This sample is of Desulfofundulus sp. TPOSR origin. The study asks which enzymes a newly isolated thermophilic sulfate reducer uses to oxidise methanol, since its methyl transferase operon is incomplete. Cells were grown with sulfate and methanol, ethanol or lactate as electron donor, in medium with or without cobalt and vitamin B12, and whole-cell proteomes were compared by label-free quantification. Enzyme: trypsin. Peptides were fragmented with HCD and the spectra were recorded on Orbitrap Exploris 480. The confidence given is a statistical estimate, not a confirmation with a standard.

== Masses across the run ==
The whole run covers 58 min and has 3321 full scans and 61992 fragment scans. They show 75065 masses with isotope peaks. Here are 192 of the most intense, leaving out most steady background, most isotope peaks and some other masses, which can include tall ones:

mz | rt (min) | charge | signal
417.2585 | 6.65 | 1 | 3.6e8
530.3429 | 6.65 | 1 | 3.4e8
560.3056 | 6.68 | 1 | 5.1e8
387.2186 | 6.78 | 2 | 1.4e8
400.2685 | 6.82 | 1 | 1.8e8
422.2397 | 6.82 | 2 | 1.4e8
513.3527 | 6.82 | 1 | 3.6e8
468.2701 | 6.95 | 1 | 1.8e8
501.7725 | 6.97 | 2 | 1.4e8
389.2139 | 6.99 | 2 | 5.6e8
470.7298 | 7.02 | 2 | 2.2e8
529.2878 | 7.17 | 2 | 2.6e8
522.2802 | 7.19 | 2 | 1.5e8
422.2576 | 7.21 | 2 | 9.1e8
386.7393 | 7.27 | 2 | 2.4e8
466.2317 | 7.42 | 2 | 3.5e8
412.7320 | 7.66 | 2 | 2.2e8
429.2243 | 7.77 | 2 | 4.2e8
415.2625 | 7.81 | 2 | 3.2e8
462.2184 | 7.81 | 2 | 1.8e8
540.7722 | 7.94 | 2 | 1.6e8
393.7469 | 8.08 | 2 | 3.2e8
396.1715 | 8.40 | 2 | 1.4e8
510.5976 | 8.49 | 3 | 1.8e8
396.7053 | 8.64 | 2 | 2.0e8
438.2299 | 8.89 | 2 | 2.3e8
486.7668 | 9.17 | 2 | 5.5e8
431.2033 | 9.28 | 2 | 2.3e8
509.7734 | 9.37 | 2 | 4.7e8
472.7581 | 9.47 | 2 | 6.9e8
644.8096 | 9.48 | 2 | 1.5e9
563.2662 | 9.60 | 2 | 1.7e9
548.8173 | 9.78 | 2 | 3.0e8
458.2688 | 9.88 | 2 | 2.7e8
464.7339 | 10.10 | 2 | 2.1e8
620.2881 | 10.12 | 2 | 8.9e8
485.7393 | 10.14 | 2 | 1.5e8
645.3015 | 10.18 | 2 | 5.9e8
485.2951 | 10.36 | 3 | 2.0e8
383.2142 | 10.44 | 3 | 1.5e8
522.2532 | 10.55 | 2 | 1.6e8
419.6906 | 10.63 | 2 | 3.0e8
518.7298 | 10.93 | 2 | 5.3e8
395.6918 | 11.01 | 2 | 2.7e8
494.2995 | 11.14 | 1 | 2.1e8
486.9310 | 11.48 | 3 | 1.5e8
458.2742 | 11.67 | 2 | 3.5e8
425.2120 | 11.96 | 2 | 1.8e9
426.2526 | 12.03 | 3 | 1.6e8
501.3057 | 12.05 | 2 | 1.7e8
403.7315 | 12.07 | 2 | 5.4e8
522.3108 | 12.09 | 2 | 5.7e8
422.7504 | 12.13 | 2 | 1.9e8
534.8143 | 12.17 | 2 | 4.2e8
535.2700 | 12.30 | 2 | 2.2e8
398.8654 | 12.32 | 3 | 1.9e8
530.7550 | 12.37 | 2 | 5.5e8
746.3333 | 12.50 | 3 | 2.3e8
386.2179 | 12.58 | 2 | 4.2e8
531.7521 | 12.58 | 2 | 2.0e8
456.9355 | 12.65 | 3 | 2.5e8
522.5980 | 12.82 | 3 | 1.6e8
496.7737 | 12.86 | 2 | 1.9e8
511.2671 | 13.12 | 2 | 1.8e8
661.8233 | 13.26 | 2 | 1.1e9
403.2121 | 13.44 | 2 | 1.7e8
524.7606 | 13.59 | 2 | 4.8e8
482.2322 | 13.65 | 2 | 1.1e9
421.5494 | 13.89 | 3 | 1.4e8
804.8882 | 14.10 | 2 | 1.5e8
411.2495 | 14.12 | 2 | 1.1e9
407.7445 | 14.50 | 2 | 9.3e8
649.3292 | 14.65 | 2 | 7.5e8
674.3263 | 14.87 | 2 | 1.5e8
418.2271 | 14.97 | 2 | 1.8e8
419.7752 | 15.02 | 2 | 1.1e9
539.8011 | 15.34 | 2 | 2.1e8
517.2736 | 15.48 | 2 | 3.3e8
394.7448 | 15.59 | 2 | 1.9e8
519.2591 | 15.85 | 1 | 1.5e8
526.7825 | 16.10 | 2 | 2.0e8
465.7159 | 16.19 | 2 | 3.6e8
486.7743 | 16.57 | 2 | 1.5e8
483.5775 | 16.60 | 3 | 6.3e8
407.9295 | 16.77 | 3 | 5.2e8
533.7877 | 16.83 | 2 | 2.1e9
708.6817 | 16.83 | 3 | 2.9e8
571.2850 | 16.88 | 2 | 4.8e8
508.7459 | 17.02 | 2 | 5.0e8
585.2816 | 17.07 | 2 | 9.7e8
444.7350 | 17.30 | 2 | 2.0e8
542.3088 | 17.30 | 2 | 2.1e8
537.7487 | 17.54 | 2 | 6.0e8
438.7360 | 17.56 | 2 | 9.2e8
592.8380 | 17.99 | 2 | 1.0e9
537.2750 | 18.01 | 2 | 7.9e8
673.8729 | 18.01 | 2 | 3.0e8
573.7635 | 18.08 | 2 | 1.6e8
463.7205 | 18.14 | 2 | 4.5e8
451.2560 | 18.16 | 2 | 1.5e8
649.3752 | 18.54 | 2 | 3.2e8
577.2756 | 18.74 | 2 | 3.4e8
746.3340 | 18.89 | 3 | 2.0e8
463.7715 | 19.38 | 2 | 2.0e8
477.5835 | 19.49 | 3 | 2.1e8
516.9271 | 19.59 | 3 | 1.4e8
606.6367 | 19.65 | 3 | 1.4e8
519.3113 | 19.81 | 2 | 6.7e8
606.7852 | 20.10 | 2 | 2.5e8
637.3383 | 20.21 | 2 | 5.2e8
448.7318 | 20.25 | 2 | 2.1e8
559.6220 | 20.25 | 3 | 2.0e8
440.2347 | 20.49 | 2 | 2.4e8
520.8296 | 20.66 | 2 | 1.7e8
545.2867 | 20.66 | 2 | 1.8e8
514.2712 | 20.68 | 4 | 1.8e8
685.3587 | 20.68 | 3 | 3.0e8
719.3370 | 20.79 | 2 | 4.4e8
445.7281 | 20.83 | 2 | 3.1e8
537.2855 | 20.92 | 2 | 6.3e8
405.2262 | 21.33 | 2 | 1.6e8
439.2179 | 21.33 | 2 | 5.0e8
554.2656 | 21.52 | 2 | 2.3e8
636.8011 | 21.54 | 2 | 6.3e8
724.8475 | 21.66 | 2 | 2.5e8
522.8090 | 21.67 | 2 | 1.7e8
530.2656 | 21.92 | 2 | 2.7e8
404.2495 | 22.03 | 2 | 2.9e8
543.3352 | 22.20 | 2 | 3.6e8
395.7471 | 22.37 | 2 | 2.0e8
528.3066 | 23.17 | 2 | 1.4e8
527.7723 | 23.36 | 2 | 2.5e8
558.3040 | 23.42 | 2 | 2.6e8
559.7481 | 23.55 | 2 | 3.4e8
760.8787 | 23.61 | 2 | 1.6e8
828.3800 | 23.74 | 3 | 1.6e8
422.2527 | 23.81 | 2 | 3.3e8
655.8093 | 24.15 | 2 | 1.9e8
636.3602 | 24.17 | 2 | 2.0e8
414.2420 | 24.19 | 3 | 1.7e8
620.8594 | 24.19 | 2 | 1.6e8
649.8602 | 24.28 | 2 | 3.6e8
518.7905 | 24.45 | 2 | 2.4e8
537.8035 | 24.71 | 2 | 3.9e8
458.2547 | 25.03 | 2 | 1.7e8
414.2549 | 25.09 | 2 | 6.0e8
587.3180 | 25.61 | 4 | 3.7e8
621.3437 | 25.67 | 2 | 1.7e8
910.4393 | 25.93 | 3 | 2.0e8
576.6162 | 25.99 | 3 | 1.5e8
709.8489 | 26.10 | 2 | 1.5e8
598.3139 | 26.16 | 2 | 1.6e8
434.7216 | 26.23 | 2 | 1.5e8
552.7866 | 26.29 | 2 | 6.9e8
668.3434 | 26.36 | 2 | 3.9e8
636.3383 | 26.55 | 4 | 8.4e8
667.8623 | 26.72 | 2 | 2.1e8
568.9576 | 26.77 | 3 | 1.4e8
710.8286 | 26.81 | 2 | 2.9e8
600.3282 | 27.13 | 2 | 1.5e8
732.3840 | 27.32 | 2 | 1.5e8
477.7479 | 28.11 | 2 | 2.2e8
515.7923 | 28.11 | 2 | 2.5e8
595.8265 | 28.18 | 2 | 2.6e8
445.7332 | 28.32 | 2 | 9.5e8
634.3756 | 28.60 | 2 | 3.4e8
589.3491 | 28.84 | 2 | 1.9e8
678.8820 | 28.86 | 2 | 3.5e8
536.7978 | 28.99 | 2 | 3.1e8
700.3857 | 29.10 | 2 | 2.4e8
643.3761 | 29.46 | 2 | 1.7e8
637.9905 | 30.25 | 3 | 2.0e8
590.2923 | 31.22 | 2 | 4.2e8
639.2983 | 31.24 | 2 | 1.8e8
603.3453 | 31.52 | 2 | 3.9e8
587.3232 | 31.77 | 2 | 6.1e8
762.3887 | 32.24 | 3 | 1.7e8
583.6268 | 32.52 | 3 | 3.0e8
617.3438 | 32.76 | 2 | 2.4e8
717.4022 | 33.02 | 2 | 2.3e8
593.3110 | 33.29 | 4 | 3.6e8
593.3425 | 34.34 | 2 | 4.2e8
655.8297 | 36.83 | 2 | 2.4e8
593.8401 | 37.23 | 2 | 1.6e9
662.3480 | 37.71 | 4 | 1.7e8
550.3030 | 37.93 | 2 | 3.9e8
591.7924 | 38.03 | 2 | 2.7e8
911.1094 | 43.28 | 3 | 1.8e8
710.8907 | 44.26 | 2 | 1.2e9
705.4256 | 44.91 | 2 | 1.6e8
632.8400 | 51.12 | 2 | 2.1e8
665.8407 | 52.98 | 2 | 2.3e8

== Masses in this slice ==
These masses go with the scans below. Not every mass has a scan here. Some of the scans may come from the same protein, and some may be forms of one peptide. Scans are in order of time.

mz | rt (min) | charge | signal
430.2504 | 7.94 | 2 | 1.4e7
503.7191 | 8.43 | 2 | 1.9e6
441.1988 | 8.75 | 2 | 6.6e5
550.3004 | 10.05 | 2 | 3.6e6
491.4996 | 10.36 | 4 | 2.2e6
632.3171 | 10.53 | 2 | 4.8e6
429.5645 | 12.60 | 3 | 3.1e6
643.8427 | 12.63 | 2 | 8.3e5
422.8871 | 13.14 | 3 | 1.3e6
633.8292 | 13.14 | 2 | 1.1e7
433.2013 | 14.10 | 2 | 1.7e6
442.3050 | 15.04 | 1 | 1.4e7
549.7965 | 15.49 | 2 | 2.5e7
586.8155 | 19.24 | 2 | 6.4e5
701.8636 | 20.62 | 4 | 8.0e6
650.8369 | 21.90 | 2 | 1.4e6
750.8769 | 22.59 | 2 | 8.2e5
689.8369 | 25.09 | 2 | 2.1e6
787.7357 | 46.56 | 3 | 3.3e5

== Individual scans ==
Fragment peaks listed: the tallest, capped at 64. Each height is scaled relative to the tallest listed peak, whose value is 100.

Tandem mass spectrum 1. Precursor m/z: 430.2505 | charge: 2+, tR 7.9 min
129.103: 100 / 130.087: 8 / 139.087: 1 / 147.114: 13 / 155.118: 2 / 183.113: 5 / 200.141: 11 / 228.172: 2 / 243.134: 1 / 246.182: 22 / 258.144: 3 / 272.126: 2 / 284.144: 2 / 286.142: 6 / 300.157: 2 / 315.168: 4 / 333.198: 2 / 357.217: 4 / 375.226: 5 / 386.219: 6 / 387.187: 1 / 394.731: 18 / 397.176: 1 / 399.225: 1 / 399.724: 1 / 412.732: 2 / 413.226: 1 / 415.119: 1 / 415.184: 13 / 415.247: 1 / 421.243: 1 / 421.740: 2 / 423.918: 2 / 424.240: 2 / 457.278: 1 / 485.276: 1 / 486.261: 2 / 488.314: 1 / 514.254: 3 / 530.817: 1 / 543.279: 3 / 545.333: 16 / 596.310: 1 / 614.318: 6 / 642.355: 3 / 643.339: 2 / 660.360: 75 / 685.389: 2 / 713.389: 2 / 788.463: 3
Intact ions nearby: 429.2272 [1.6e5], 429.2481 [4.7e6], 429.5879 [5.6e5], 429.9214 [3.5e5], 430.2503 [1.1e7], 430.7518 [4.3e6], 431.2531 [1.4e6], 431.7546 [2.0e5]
Explained peaks:
m/z 129.103: y1-H2O
m/z 130.087: y1-NH3
m/z 147.114: y1
m/z 183.113: b2-NH3
m/z 200.141: b2
m/z 228.172: y2-H2O
m/z 243.134: int. IE
m/z 246.182: y2
m/z 286.142: int. DGI
m/z 300.157: int. GIE
m/z 315.168: b3
m/z 357.217: y3-H2O
m/z 375.226: y3
m/z 386.219: y7-NH3 2+
m/z 394.731: y7 2+
m/z 399.225: int. GIEV
m/z 415.184: int. DGIE
m/z 421.243: parent-H2O 2+
m/z 421.740: parent-NH3 2+
m/z 457.278: a5
m/z 485.276: b5
m/z 488.314: y4
m/z 545.333: y5
m/z 596.310: b6-H2O
m/z 614.318: b6
m/z 642.355: y6-H2O
m/z 643.339: y6-NH3
m/z 660.360: y6
m/z 685.389: a7
m/z 713.389: b7
m/z 788.463: y7
Best candidate: AKDGIEVK (prob. 0.99)

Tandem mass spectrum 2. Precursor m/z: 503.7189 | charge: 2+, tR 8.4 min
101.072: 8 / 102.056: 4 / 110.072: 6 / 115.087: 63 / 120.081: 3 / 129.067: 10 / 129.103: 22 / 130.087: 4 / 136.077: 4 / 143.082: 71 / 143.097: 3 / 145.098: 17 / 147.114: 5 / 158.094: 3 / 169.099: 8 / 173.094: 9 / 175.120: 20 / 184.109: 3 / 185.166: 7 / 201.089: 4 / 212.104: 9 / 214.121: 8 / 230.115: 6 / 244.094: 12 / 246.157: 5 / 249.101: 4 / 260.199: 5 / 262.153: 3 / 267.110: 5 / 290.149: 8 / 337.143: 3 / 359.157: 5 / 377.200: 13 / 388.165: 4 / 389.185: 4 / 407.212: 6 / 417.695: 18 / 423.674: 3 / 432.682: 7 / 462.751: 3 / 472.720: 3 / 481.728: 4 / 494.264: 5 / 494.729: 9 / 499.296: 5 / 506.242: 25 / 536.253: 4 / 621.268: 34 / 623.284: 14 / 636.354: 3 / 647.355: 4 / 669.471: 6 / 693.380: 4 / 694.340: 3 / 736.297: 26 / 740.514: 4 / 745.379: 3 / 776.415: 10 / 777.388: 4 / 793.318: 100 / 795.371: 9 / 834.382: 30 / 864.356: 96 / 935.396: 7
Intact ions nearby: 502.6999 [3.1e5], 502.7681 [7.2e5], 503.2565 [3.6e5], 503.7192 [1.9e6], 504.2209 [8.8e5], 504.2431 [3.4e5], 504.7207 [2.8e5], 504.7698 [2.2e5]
Explained peaks:
m/z 101.072: int. AG-CO
m/z 102.056: imm. E
m/z 115.087: a2
m/z 129.067: int. AG
m/z 143.082: b2
m/z 158.094: y1-NH3
m/z 175.120: y1
m/z 214.121: b3
m/z 244.094: int. AGD
m/z 246.157: y2
m/z 377.200: y3
m/z 423.674: y8-H2O 2+
m/z 432.682: y8 2+
m/z 506.242: y4
m/z 621.268: y5
m/z 736.297: y6
m/z 793.318: y7
m/z 864.356: y8
m/z 935.396: y9
Best candidate: AAAGDDEMAR (prob. 0.99)

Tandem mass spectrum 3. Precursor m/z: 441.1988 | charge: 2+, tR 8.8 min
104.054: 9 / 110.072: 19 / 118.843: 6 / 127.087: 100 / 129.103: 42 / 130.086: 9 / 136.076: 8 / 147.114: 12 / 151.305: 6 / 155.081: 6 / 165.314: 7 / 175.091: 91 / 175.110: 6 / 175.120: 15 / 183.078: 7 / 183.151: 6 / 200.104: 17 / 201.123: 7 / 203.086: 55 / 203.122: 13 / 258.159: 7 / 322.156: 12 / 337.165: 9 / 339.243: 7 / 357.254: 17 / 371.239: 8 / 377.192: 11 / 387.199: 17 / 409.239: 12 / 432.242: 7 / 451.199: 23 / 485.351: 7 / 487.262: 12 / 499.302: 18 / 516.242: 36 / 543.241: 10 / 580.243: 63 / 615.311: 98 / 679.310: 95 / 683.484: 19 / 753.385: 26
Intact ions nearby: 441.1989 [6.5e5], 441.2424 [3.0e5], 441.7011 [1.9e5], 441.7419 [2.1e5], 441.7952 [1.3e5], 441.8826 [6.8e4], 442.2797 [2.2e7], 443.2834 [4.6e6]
Explained peaks:
m/z 104.054: imm. M
m/z 175.091: a2
m/z 175.120: y1
m/z 203.086: b2
m/z 258.159: y2-CH4SO
m/z 322.156: y2
m/z 387.199: y3-CH4SO
m/z 451.199: y3
m/z 516.242: y4-CH4SO
m/z 580.243: y4
m/z 615.311: y5-CH4SO
m/z 679.310: y5
Best candidate: AMVEEM[Oxidation]R (prob. 0.99)

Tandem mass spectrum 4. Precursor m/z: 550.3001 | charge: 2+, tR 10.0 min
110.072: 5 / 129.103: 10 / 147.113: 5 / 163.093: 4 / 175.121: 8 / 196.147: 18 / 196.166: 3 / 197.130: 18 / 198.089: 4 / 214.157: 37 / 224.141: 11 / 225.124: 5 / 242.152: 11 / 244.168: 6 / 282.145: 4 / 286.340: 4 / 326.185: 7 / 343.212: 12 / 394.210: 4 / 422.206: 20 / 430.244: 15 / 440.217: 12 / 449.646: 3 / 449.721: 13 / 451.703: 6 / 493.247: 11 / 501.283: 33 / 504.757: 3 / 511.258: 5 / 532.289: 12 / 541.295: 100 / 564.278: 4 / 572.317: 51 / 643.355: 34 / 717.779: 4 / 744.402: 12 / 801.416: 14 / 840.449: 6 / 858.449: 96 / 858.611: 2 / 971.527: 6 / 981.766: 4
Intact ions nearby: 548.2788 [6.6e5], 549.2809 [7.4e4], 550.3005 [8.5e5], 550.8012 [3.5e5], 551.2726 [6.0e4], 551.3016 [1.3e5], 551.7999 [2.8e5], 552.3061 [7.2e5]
Explained peaks:
m/z 175.121: y1
m/z 214.157: a2
m/z 224.141: b2-H2O
m/z 225.124: b2-NH3
m/z 242.152: b2
m/z 282.145: b3-NH3
m/z 326.185: y3-NH3
m/z 343.212: y3
m/z 430.244: y4
m/z 440.217: b5-NH3
m/z 501.283: y5
m/z 511.258: b6-NH3
m/z 541.295: parent-H2O 2+
m/z 572.317: y6
m/z 643.355: y7
m/z 744.402: y8
m/z 801.416: y9
m/z 840.449: y10-H2O
m/z 858.449: y10
m/z 971.527: y11
Best candidate: QLGGTAAASPAR (prob. 0.99)

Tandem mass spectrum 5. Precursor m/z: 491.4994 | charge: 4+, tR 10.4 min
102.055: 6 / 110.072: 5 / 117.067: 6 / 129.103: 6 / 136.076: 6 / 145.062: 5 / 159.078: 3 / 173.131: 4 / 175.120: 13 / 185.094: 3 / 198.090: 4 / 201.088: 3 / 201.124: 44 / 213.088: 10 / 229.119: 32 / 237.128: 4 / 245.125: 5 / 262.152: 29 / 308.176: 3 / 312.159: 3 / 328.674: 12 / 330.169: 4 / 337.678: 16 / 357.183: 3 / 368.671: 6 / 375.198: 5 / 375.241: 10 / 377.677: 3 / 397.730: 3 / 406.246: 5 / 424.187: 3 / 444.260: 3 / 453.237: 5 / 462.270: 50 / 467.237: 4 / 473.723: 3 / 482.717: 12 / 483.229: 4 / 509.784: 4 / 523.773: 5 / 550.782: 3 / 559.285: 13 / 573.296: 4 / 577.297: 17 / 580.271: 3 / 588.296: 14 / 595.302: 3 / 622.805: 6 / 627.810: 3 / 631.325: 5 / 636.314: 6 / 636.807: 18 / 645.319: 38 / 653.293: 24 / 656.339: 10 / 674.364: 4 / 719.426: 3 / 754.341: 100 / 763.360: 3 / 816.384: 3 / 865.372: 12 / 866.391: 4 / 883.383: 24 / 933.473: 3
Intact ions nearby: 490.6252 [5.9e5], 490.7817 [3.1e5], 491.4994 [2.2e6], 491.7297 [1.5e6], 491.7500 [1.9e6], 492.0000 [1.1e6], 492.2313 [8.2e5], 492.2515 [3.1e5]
Explained peaks:
m/z 102.055: imm. E
m/z 110.072: imm. H
m/z 117.067: a2
m/z 145.062: b2
m/z 159.078: int. SA
m/z 173.131: int. SI-CO
m/z 175.120: y1
m/z 185.094: int. PD-CO
m/z 198.090: b3-H2O
m/z 201.088: int. AE
m/z 201.124: int. SI
m/z 213.088: int. PD
m/z 245.125: y2-NH3
m/z 262.152: y2
m/z 328.674: y6-H2O 2+
m/z 337.678: y6 2+
m/z 375.241: y3
m/z 444.260: y4-H2O
m/z 462.270: y4
m/z 467.237: b9 2+
m/z 523.773: b10 2+
m/z 559.285: y5-H2O
m/z 577.297: y5
m/z 588.296: b11 2+
m/z 636.314: b12-H2O 2+
m/z 636.807: b12-NH3 2+
m/z 645.319: b12 2+
m/z 656.339: y6-H2O
m/z 816.384: b8-H2O
Best candidate: GSAESHKHVLENPDSISR (prob. 0.99)

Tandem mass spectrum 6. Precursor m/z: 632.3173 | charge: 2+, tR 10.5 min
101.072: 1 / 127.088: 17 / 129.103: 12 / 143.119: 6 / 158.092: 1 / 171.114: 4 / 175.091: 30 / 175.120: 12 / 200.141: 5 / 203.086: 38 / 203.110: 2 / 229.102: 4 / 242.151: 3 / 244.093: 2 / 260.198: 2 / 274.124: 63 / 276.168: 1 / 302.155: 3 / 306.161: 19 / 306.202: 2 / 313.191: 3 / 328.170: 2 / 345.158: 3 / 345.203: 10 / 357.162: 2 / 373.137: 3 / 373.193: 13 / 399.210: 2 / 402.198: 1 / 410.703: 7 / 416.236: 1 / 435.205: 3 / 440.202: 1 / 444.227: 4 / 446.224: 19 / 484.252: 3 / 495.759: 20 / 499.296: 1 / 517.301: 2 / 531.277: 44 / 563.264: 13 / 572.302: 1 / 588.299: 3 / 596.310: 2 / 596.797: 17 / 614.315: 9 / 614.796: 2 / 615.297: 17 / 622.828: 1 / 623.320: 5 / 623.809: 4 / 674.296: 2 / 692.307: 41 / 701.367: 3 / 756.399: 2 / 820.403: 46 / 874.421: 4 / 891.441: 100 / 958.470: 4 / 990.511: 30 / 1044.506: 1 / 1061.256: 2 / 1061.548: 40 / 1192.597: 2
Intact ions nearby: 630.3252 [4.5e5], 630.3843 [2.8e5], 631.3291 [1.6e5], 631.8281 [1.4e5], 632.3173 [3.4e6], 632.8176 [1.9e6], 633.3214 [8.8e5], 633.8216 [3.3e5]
Explained peaks:
m/z 101.072: imm. Q
m/z 143.119: int. AV-CO
m/z 158.092: y1-NH3
m/z 171.114: int. AV
m/z 175.091: a2
m/z 175.120: y1
m/z 200.141: int. AK
m/z 203.086: b2
m/z 242.151: int. AVA
m/z 274.124: b3
m/z 302.155: int. MAV
m/z 306.161: y2
m/z 373.193: b4
m/z 410.703: y6 2+
m/z 416.236: a5
m/z 435.205: y3
m/z 444.227: b5
m/z 446.224: y7 2+
m/z 495.759: y8 2+
m/z 531.277: y9 2+
m/z 563.264: y4
m/z 596.797: y10 2+
m/z 623.809: parent-NH3 2+
m/z 674.296: y5-H2O
m/z 692.307: y5
m/z 701.367: b7
m/z 820.403: y6
m/z 874.421: y7-NH3
m/z 891.441: y7
m/z 958.470: b9
m/z 990.511: y8
m/z 1061.548: y9
m/z 1192.597: y10
Best candidate: AMAVAKEQEMR (prob. 0.99)

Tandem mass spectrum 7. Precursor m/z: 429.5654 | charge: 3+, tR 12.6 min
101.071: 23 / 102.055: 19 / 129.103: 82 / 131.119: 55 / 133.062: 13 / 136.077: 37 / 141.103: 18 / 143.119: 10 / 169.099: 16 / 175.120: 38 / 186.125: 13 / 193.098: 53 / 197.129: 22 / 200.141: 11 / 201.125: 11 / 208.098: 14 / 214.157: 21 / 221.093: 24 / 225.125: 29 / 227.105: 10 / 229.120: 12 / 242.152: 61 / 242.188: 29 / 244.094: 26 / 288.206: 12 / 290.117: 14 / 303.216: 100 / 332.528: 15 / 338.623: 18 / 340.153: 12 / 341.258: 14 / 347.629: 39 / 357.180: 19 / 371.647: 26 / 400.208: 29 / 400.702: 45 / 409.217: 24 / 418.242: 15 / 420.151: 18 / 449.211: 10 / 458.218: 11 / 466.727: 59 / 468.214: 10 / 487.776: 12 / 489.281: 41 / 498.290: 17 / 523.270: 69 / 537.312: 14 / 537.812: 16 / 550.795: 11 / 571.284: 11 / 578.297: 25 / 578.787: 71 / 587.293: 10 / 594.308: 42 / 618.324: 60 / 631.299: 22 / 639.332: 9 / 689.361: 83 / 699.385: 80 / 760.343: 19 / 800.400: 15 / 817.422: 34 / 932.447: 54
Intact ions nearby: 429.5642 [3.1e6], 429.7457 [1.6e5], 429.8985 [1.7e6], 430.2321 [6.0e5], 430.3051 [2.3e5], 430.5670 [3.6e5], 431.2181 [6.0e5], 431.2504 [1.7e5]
Explained peaks:
m/z 101.071: imm. Q
m/z 102.055: imm. E
m/z 175.120: y1
m/z 201.125: int. ID-CO
m/z 214.157: a2
m/z 225.125: b2-NH3
m/z 229.120: int. ID
m/z 242.152: b2
m/z 244.094: int. DQ
m/z 303.216: y2
m/z 357.180: int. QID
m/z 400.208: y7-H2O 2+
m/z 400.702: y7-NH3 2+
m/z 409.217: y7 2+
m/z 418.242: y3
m/z 458.218: y8-NH3 2+
m/z 466.727: y8 2+
m/z 489.281: y4
m/z 523.270: y9 2+
m/z 578.297: y10-H2O 2+
m/z 578.787: y10-NH3 2+
m/z 618.324: y5
m/z 689.361: y6
m/z 800.400: y7-NH3
m/z 817.422: y7
m/z 932.447: y8
Best candidate: LQIDQAEADKR (prob. 0.99)

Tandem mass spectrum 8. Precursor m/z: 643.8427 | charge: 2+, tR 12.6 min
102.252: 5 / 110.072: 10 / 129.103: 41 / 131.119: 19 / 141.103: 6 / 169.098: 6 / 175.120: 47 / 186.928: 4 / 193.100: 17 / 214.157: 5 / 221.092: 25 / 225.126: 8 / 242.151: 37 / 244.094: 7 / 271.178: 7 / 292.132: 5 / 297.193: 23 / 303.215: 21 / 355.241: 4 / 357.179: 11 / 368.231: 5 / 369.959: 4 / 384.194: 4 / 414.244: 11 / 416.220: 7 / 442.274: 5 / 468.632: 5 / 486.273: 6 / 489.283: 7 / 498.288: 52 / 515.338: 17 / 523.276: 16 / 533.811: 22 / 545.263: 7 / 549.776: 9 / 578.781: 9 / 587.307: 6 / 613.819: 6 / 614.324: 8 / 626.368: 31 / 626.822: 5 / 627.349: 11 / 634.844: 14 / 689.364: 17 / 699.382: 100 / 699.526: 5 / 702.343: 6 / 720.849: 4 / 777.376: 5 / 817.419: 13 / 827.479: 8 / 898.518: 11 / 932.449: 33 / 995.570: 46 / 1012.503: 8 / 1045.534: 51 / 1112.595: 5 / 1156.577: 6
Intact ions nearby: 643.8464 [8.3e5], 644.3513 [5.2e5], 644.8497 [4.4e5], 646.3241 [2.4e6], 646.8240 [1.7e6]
The same neutral mass as scan 7, in a different charge state and at about the same time. The peaks in common include scan 7's b2, y1, y2, y4, y6, y7, y8 and y9 2+.
Explained peaks:
m/z 175.120: y1
m/z 214.157: a2
m/z 225.126: b2-NH3
m/z 242.151: b2
m/z 303.215: y2
m/z 355.241: b3
m/z 357.179: int. QID
m/z 489.283: y4
m/z 523.276: y9 2+
m/z 578.781: y10-NH3 2+
m/z 587.307: y10 2+
m/z 634.844: parent-H2O 2+
m/z 689.364: y6
m/z 817.419: y7
m/z 932.449: y8
m/z 1045.534: y9
m/z 1156.577: y10-NH3
Best candidate: LQIDQAEADKR (prob. 0.99)

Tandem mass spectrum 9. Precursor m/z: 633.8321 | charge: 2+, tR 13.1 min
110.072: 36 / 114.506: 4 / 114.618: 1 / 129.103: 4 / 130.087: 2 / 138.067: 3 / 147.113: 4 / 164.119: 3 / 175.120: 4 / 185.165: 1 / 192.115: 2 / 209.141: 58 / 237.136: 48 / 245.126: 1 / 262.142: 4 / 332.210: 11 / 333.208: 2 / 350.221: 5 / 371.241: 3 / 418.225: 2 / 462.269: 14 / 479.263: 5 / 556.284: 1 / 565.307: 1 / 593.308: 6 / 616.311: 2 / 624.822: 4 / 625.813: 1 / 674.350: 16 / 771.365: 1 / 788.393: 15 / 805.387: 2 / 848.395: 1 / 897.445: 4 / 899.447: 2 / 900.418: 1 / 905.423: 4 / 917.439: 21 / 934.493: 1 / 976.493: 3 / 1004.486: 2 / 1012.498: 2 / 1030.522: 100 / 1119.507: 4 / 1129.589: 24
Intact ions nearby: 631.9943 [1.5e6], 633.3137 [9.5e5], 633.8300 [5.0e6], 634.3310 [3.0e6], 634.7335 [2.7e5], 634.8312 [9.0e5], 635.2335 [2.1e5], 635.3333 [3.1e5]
Explained peaks:
m/z 110.072: imm. H
m/z 175.120: y1
m/z 209.141: a2
m/z 237.136: b2
m/z 245.126: y2-NH3
m/z 332.210: b3-H2O
m/z 350.221: b3
m/z 462.269: y4
m/z 479.263: b4
m/z 593.308: b5
m/z 624.822: parent-H2O 2+
m/z 674.350: y6
m/z 771.365: y7-NH3
m/z 788.393: y7
m/z 805.387: b7
m/z 900.418: y8-NH3
m/z 917.439: y8
m/z 1030.522: y9
m/z 1129.589: y10
Best candidate: HVLENPDSISR (prob. 0.99)

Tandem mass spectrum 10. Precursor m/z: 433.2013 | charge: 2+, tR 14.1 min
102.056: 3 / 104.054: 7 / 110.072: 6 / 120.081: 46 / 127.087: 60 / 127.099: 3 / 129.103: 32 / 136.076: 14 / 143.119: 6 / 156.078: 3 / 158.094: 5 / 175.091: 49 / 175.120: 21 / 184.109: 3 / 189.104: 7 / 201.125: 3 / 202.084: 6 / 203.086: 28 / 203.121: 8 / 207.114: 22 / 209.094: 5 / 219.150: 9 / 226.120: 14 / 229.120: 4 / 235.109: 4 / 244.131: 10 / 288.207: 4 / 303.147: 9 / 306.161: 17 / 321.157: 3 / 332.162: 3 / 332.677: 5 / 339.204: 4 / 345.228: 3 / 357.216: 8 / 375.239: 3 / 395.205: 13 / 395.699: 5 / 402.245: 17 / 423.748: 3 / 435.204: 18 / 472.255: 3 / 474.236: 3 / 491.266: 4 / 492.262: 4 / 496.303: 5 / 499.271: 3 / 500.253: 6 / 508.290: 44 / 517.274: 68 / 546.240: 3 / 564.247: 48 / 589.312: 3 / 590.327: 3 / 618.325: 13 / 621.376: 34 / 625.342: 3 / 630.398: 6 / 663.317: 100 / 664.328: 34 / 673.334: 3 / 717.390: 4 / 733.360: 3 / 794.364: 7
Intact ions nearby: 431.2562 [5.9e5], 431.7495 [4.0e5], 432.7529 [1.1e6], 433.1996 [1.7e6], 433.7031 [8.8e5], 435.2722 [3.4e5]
Against scan 3, this peptide measures about 16.00 Da lighter. Shared peaks include scan 3's b2 and y1. Shifted by that mass: scan 3's y2 to 306.161, y3 to 435.204, y4 to 564.247, y5 to 663.317.
Explained peaks:
m/z 102.056: imm. E
m/z 104.054: imm. M
m/z 158.094: y1-NH3
m/z 175.091: a2
m/z 175.120: y1
m/z 203.086: b2
m/z 306.161: y2
m/z 332.162: y5 2+
m/z 435.204: y3
m/z 546.240: y4-H2O
m/z 564.247: y4
m/z 663.317: y5
m/z 794.364: y6
Best candidate: AMVEEMR (prob. 0.99)

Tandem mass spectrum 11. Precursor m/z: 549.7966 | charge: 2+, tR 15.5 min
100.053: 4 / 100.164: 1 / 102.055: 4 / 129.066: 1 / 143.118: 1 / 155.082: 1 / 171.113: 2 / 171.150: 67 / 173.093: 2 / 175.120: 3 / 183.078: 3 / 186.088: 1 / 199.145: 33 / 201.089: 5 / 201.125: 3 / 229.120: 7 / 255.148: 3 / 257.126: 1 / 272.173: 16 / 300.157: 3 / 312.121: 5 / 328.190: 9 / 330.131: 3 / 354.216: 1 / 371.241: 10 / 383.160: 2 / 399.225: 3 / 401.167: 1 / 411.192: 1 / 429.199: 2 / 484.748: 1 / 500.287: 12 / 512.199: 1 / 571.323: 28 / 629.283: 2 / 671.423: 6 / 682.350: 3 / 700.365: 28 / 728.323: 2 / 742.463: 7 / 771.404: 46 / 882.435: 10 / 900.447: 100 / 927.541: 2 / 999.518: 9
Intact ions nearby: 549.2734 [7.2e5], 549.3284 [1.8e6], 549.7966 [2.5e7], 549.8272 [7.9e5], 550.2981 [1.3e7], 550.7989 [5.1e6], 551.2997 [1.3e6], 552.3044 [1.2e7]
Explained peaks:
m/z 102.055: imm. E
m/z 171.150: a2
m/z 173.093: int. EA-CO
m/z 175.120: y1
m/z 183.078: int. EA-H2O
m/z 199.145: b2
m/z 201.089: int. EA
m/z 201.125: int. VE-CO
m/z 229.120: int. VE
m/z 255.148: y2-NH3
m/z 272.173: y2
m/z 300.157: int. VEA
m/z 312.121: int. EAE-H2O
m/z 328.190: b3
m/z 330.131: int. EAE
m/z 354.216: y3-NH3
m/z 371.241: y3
m/z 399.225: b4
m/z 401.167: int. EAEA
m/z 429.199: int. VEAE
m/z 500.287: y4
m/z 571.323: y5
m/z 682.350: y6-H2O
m/z 700.365: y6
m/z 771.404: y7
m/z 882.435: y8-H2O
m/z 900.447: y8
m/z 999.518: y9
Best candidate: VVEAEAEVPR (prob. 0.99)

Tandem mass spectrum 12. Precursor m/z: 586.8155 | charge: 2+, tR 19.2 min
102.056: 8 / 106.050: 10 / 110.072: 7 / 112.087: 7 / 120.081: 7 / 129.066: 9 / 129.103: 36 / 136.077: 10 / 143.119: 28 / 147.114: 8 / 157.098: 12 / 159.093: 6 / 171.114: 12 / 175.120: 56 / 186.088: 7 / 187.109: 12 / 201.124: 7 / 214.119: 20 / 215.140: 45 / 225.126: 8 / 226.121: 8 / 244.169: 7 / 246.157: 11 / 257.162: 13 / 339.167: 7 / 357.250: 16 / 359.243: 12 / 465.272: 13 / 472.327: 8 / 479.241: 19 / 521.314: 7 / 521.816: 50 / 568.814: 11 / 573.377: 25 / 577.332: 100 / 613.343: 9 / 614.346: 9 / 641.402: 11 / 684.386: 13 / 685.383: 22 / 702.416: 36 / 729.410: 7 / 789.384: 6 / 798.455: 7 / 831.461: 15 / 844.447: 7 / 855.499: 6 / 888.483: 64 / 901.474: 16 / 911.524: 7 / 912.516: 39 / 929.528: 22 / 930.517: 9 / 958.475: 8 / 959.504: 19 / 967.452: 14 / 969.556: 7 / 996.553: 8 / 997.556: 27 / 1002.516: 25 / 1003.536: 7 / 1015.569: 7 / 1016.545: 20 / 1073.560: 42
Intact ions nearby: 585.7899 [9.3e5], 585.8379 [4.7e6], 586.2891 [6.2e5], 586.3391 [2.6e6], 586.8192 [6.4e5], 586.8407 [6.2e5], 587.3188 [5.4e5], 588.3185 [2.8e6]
Explained peaks:
m/z 102.056: imm. E
m/z 112.087: imm. R-NH3
m/z 129.103: a2
m/z 157.098: b2
m/z 175.120: y1
m/z 186.088: int. GGA
m/z 214.119: b3
m/z 246.157: y2
m/z 359.243: y3
m/z 472.327: y4
m/z 573.377: y5
m/z 685.383: y6-NH3
m/z 702.416: y6
m/z 831.461: y7
m/z 888.483: y8
m/z 959.504: y9
m/z 1016.545: y10
m/z 1073.560: y11
Best candidate: VGGAGEETILAR (prob. 0.90)

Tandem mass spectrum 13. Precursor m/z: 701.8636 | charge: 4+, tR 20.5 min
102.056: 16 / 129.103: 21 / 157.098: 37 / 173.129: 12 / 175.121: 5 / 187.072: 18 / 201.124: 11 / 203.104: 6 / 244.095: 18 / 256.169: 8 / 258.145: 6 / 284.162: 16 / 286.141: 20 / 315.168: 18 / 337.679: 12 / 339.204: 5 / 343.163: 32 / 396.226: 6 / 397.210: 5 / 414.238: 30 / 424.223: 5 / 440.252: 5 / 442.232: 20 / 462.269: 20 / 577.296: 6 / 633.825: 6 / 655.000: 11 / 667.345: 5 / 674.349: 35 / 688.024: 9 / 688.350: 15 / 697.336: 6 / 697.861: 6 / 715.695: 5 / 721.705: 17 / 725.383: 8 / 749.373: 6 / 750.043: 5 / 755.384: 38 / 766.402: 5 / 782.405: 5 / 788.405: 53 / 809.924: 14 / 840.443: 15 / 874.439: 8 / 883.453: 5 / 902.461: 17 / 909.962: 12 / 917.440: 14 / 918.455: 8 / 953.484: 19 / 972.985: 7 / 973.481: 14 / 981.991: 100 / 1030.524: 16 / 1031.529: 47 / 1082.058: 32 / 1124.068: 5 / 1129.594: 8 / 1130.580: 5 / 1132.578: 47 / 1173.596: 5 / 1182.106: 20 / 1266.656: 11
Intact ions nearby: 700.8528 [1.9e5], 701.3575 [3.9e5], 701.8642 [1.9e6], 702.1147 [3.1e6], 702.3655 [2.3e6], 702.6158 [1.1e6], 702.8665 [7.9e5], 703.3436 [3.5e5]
Relative to scan 5, this peptide measures about 841.46 Da heavier. The peaks in common include that scan's y1, y4, y5 and y6 2+.
Explained peaks:
m/z 102.056: imm. E
m/z 129.103: a2
m/z 157.098: b2
m/z 173.129: int. VT-CO
m/z 175.121: y1
m/z 187.072: int. GE
m/z 201.124: int. VT
m/z 203.104: int. TT
m/z 244.095: int. EN
m/z 256.169: int. GVV
m/z 258.145: a3
m/z 286.141: b3
m/z 315.168: a4
m/z 337.679: y6 2+
m/z 343.163: b4
m/z 414.238: a5
m/z 424.223: b5-H2O
m/z 442.232: b5
m/z 462.269: y4
m/z 577.296: y5
m/z 633.825: y11 2+
m/z 655.000: y18 3+
m/z 674.349: y6
m/z 688.024: y19 3+
m/z 721.705: y20 3+
m/z 725.383: b8-H2O
m/z 755.384: y21 3+
m/z 766.402: y13 2+
m/z 788.405: y7
m/z 809.924: y14 2+
m/z 840.443: y24 3+
m/z 874.439: y15 2+
m/z 883.453: y25 3+
m/z 902.461: y26 3+
m/z 909.962: y16 2+
m/z 917.440: y8
m/z 953.484: y17 2+
m/z 972.985: y18-H2O 2+
m/z 973.481: y18-NH3 2+
m/z 981.991: y18 2+
m/z 1030.524: y9
m/z 1031.529: y19 2+
m/z 1082.058: y20 2+
m/z 1124.068: y21-NH3 2+
m/z 1129.594: y10
m/z 1132.578: y21 2+
m/z 1173.596: y22-NH3 2+
m/z 1182.106: y22 2+
m/z 1266.656: y11
Best candidate: VGEGVVTTVGSAESHKHVLENPDSISR (prob. 0.99)

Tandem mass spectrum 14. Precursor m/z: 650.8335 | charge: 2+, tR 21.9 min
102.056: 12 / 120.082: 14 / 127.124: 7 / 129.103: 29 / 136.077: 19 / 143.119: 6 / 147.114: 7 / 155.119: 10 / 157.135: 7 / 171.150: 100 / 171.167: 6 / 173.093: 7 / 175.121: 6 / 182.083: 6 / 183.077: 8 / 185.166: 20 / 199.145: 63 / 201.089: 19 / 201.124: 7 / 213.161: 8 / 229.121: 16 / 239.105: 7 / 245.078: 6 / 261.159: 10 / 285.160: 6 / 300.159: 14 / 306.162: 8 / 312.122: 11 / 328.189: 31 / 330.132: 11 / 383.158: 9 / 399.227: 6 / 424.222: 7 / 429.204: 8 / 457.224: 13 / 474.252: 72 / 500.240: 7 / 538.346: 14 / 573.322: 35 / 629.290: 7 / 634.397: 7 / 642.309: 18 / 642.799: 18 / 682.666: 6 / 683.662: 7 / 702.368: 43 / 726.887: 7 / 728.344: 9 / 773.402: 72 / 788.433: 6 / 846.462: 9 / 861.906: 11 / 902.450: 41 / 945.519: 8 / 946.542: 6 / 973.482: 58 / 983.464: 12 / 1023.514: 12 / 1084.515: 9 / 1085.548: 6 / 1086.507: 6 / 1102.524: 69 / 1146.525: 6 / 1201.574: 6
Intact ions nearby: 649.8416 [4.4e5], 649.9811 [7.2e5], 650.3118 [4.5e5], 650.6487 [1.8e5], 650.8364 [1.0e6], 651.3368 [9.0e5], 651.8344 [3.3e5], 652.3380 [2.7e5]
Compared with scan 11, this peptide measures about 202.07 Da heavier. The peaks in common include scan 11's b2, b3 and b4. Moved by the same mass: scan 11's y2 to 474.252 (y4 here), y3 to 573.322 (y5 here), y4 to 702.368 (y6 here), y5 to 773.402 (y7 here), y6 to 902.450 (y8 here).
Explained peaks:
m/z 102.056: imm. E
m/z 171.150: a2
m/z 173.093: int. EA-CO
m/z 183.077: int. EA-H2O
m/z 199.145: b2
m/z 201.089: int. EA
m/z 201.124: int. VE-CO
m/z 229.121: int. VE
m/z 300.159: int. VEA
m/z 312.122: int. EAE-H2O
m/z 328.189: b3
m/z 330.132: int. EAE
m/z 399.227: b4
m/z 429.204: int. VEAE
m/z 457.224: y4-NH3
m/z 474.252: y4
m/z 573.322: y5
m/z 702.368: y6
m/z 728.344: b7
m/z 773.402: y7
m/z 902.450: y8
m/z 973.482: y9
m/z 1084.515: y10-H2O
m/z 1102.524: y10
Best candidate: VVEAEAEVPRAM (prob. 0.99)

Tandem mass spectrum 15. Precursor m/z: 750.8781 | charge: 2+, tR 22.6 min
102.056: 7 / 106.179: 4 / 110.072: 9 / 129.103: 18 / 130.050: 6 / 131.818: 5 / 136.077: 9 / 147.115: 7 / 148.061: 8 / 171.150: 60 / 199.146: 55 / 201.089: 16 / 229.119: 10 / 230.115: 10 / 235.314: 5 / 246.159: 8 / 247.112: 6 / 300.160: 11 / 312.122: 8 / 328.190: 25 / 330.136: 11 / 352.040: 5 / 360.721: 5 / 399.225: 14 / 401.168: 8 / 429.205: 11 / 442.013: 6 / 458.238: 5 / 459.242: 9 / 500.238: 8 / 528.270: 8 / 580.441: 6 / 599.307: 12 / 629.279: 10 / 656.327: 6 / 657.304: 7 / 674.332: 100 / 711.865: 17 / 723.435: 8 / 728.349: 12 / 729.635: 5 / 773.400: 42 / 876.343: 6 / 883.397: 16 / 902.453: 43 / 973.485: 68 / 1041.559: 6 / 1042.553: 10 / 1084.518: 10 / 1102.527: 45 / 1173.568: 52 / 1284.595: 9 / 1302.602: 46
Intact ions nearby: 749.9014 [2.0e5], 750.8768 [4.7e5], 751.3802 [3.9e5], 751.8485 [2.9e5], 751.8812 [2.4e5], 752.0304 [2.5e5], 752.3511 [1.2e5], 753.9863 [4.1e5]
Relative to scan 14, the neutral mass is about 200.09 Da heavier. The peaks in common include scan 14's b2, b3, b4 and b7. Moved by the same mass: that scan's y4 to 674.332 (y6 here), y5 to 773.400 (y7 here), y6 to 902.453 (y8 here), y7 to 973.485 (y9 here), y8 to 1102.527 (y10 here).
Explained peaks:
m/z 102.056: imm. E
m/z 130.050: y1-H2O
m/z 148.061: y1
m/z 171.150: a2
m/z 199.146: b2
m/z 201.089: y2-H2O
m/z 229.119: int. VE
m/z 300.160: int. VEA
m/z 328.190: b3
m/z 399.225: b4
m/z 401.168: int. EAEA
m/z 528.270: b5
m/z 599.307: b6
m/z 656.327: y6-H2O
m/z 657.304: y6-NH3
m/z 674.332: y6
m/z 728.349: b7
m/z 773.400: y7
m/z 902.453: y8
m/z 973.485: y9
m/z 1084.518: y10-H2O
m/z 1102.527: y10
m/z 1173.568: y11
m/z 1284.595: y12-H2O
m/z 1302.602: y12
Best candidate: VVEAEAEVPRAMAE (prob. 0.99)

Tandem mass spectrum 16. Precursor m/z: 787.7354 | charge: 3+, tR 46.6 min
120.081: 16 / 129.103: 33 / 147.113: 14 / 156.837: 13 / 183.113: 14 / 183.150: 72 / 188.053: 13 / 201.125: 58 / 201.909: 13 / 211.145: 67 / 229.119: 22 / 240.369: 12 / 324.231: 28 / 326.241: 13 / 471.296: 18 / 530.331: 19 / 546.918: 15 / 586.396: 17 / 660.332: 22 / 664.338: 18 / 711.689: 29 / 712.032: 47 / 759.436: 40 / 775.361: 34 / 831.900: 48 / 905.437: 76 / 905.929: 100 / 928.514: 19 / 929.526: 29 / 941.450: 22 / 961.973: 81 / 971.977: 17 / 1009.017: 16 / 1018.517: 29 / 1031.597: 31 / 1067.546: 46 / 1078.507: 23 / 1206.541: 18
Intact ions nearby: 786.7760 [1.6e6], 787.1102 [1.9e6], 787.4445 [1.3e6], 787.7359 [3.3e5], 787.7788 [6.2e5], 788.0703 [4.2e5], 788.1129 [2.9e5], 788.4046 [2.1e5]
Explained peaks:
m/z 120.081: imm. F
m/z 129.103: y1-H2O
m/z 147.113: y1
m/z 201.125: a2
m/z 229.119: b2
m/z 324.231: int. PLL
m/z 660.332: y11 2+
m/z 664.338: y5
m/z 775.361: y13 2+
m/z 831.900: y14 2+
m/z 905.437: y15 2+
m/z 941.450: y7
m/z 961.973: y16 2+
m/z 1018.517: y17 2+
m/z 1078.507: y8
m/z 1206.541: y10
Best candidate: EVPLLFLDDLGAHNYTEWTK (prob. 0.99)

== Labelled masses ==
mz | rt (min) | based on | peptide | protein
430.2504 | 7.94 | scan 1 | AKDGIEVK | floA
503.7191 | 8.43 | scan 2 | AAAGDDEMAR | Adenosylcobinamide kinase (A0A1M6B9N3)
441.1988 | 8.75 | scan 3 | AMVEEM[Oxidation]R | floA
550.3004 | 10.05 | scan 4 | QLGGTAAASPAR | Adenosylcobinamide kinase (A0A1M6B9N3)
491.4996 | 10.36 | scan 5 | GSAESHKHVLENPDSISR | floA
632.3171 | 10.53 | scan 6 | AMAVAKEQEMR | floA
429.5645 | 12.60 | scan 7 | LQIDQAEADKR | floA
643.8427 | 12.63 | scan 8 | LQIDQAEADKR | floA
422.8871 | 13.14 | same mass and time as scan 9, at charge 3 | HVLENPDSISR | floA
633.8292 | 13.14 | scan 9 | HVLENPDSISR | floA
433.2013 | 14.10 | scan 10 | AMVEEMR | floA
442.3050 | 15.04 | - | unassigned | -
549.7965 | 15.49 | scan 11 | VVEAEAEVPR | floA
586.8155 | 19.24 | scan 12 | VGGAGEETILAR | floA
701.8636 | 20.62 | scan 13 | VGEGVVTTVGSAESHKHVLENPDSISR | floA
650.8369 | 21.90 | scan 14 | VVEAEAEVPRAM | floA
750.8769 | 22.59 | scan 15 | VVEAEAEVPRAMAE | floA
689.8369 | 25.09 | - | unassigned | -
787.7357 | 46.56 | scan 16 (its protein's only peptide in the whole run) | EVPLLFLDDLGAHNYTEWTK | Replicative DNA helicase loader DnaI (A0A1M6DKZ2) (rests on one peptide)

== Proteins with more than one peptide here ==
- Scans 1, 3, 5, 6, 7, 8, 9, 10, 11, 12, 13, 14 and 15: 11 peptides of Flotillin-like protein FloA (floA, A0A1M6AAI3, Desulfofundulus thermosubterraneus). These scans cover residues 143-150, 165-203, 236-246, 257-274 and 277-290 of its 338 residues.
- Scans 2 and 4: 2 peptides of Adenosylcobinamide kinase (SAMN02745219_00359, A0A1M6B9N3, Desulfofundulus thermosubterraneus). These scans cover residues 35-44 and 118-129 of its 188 residues.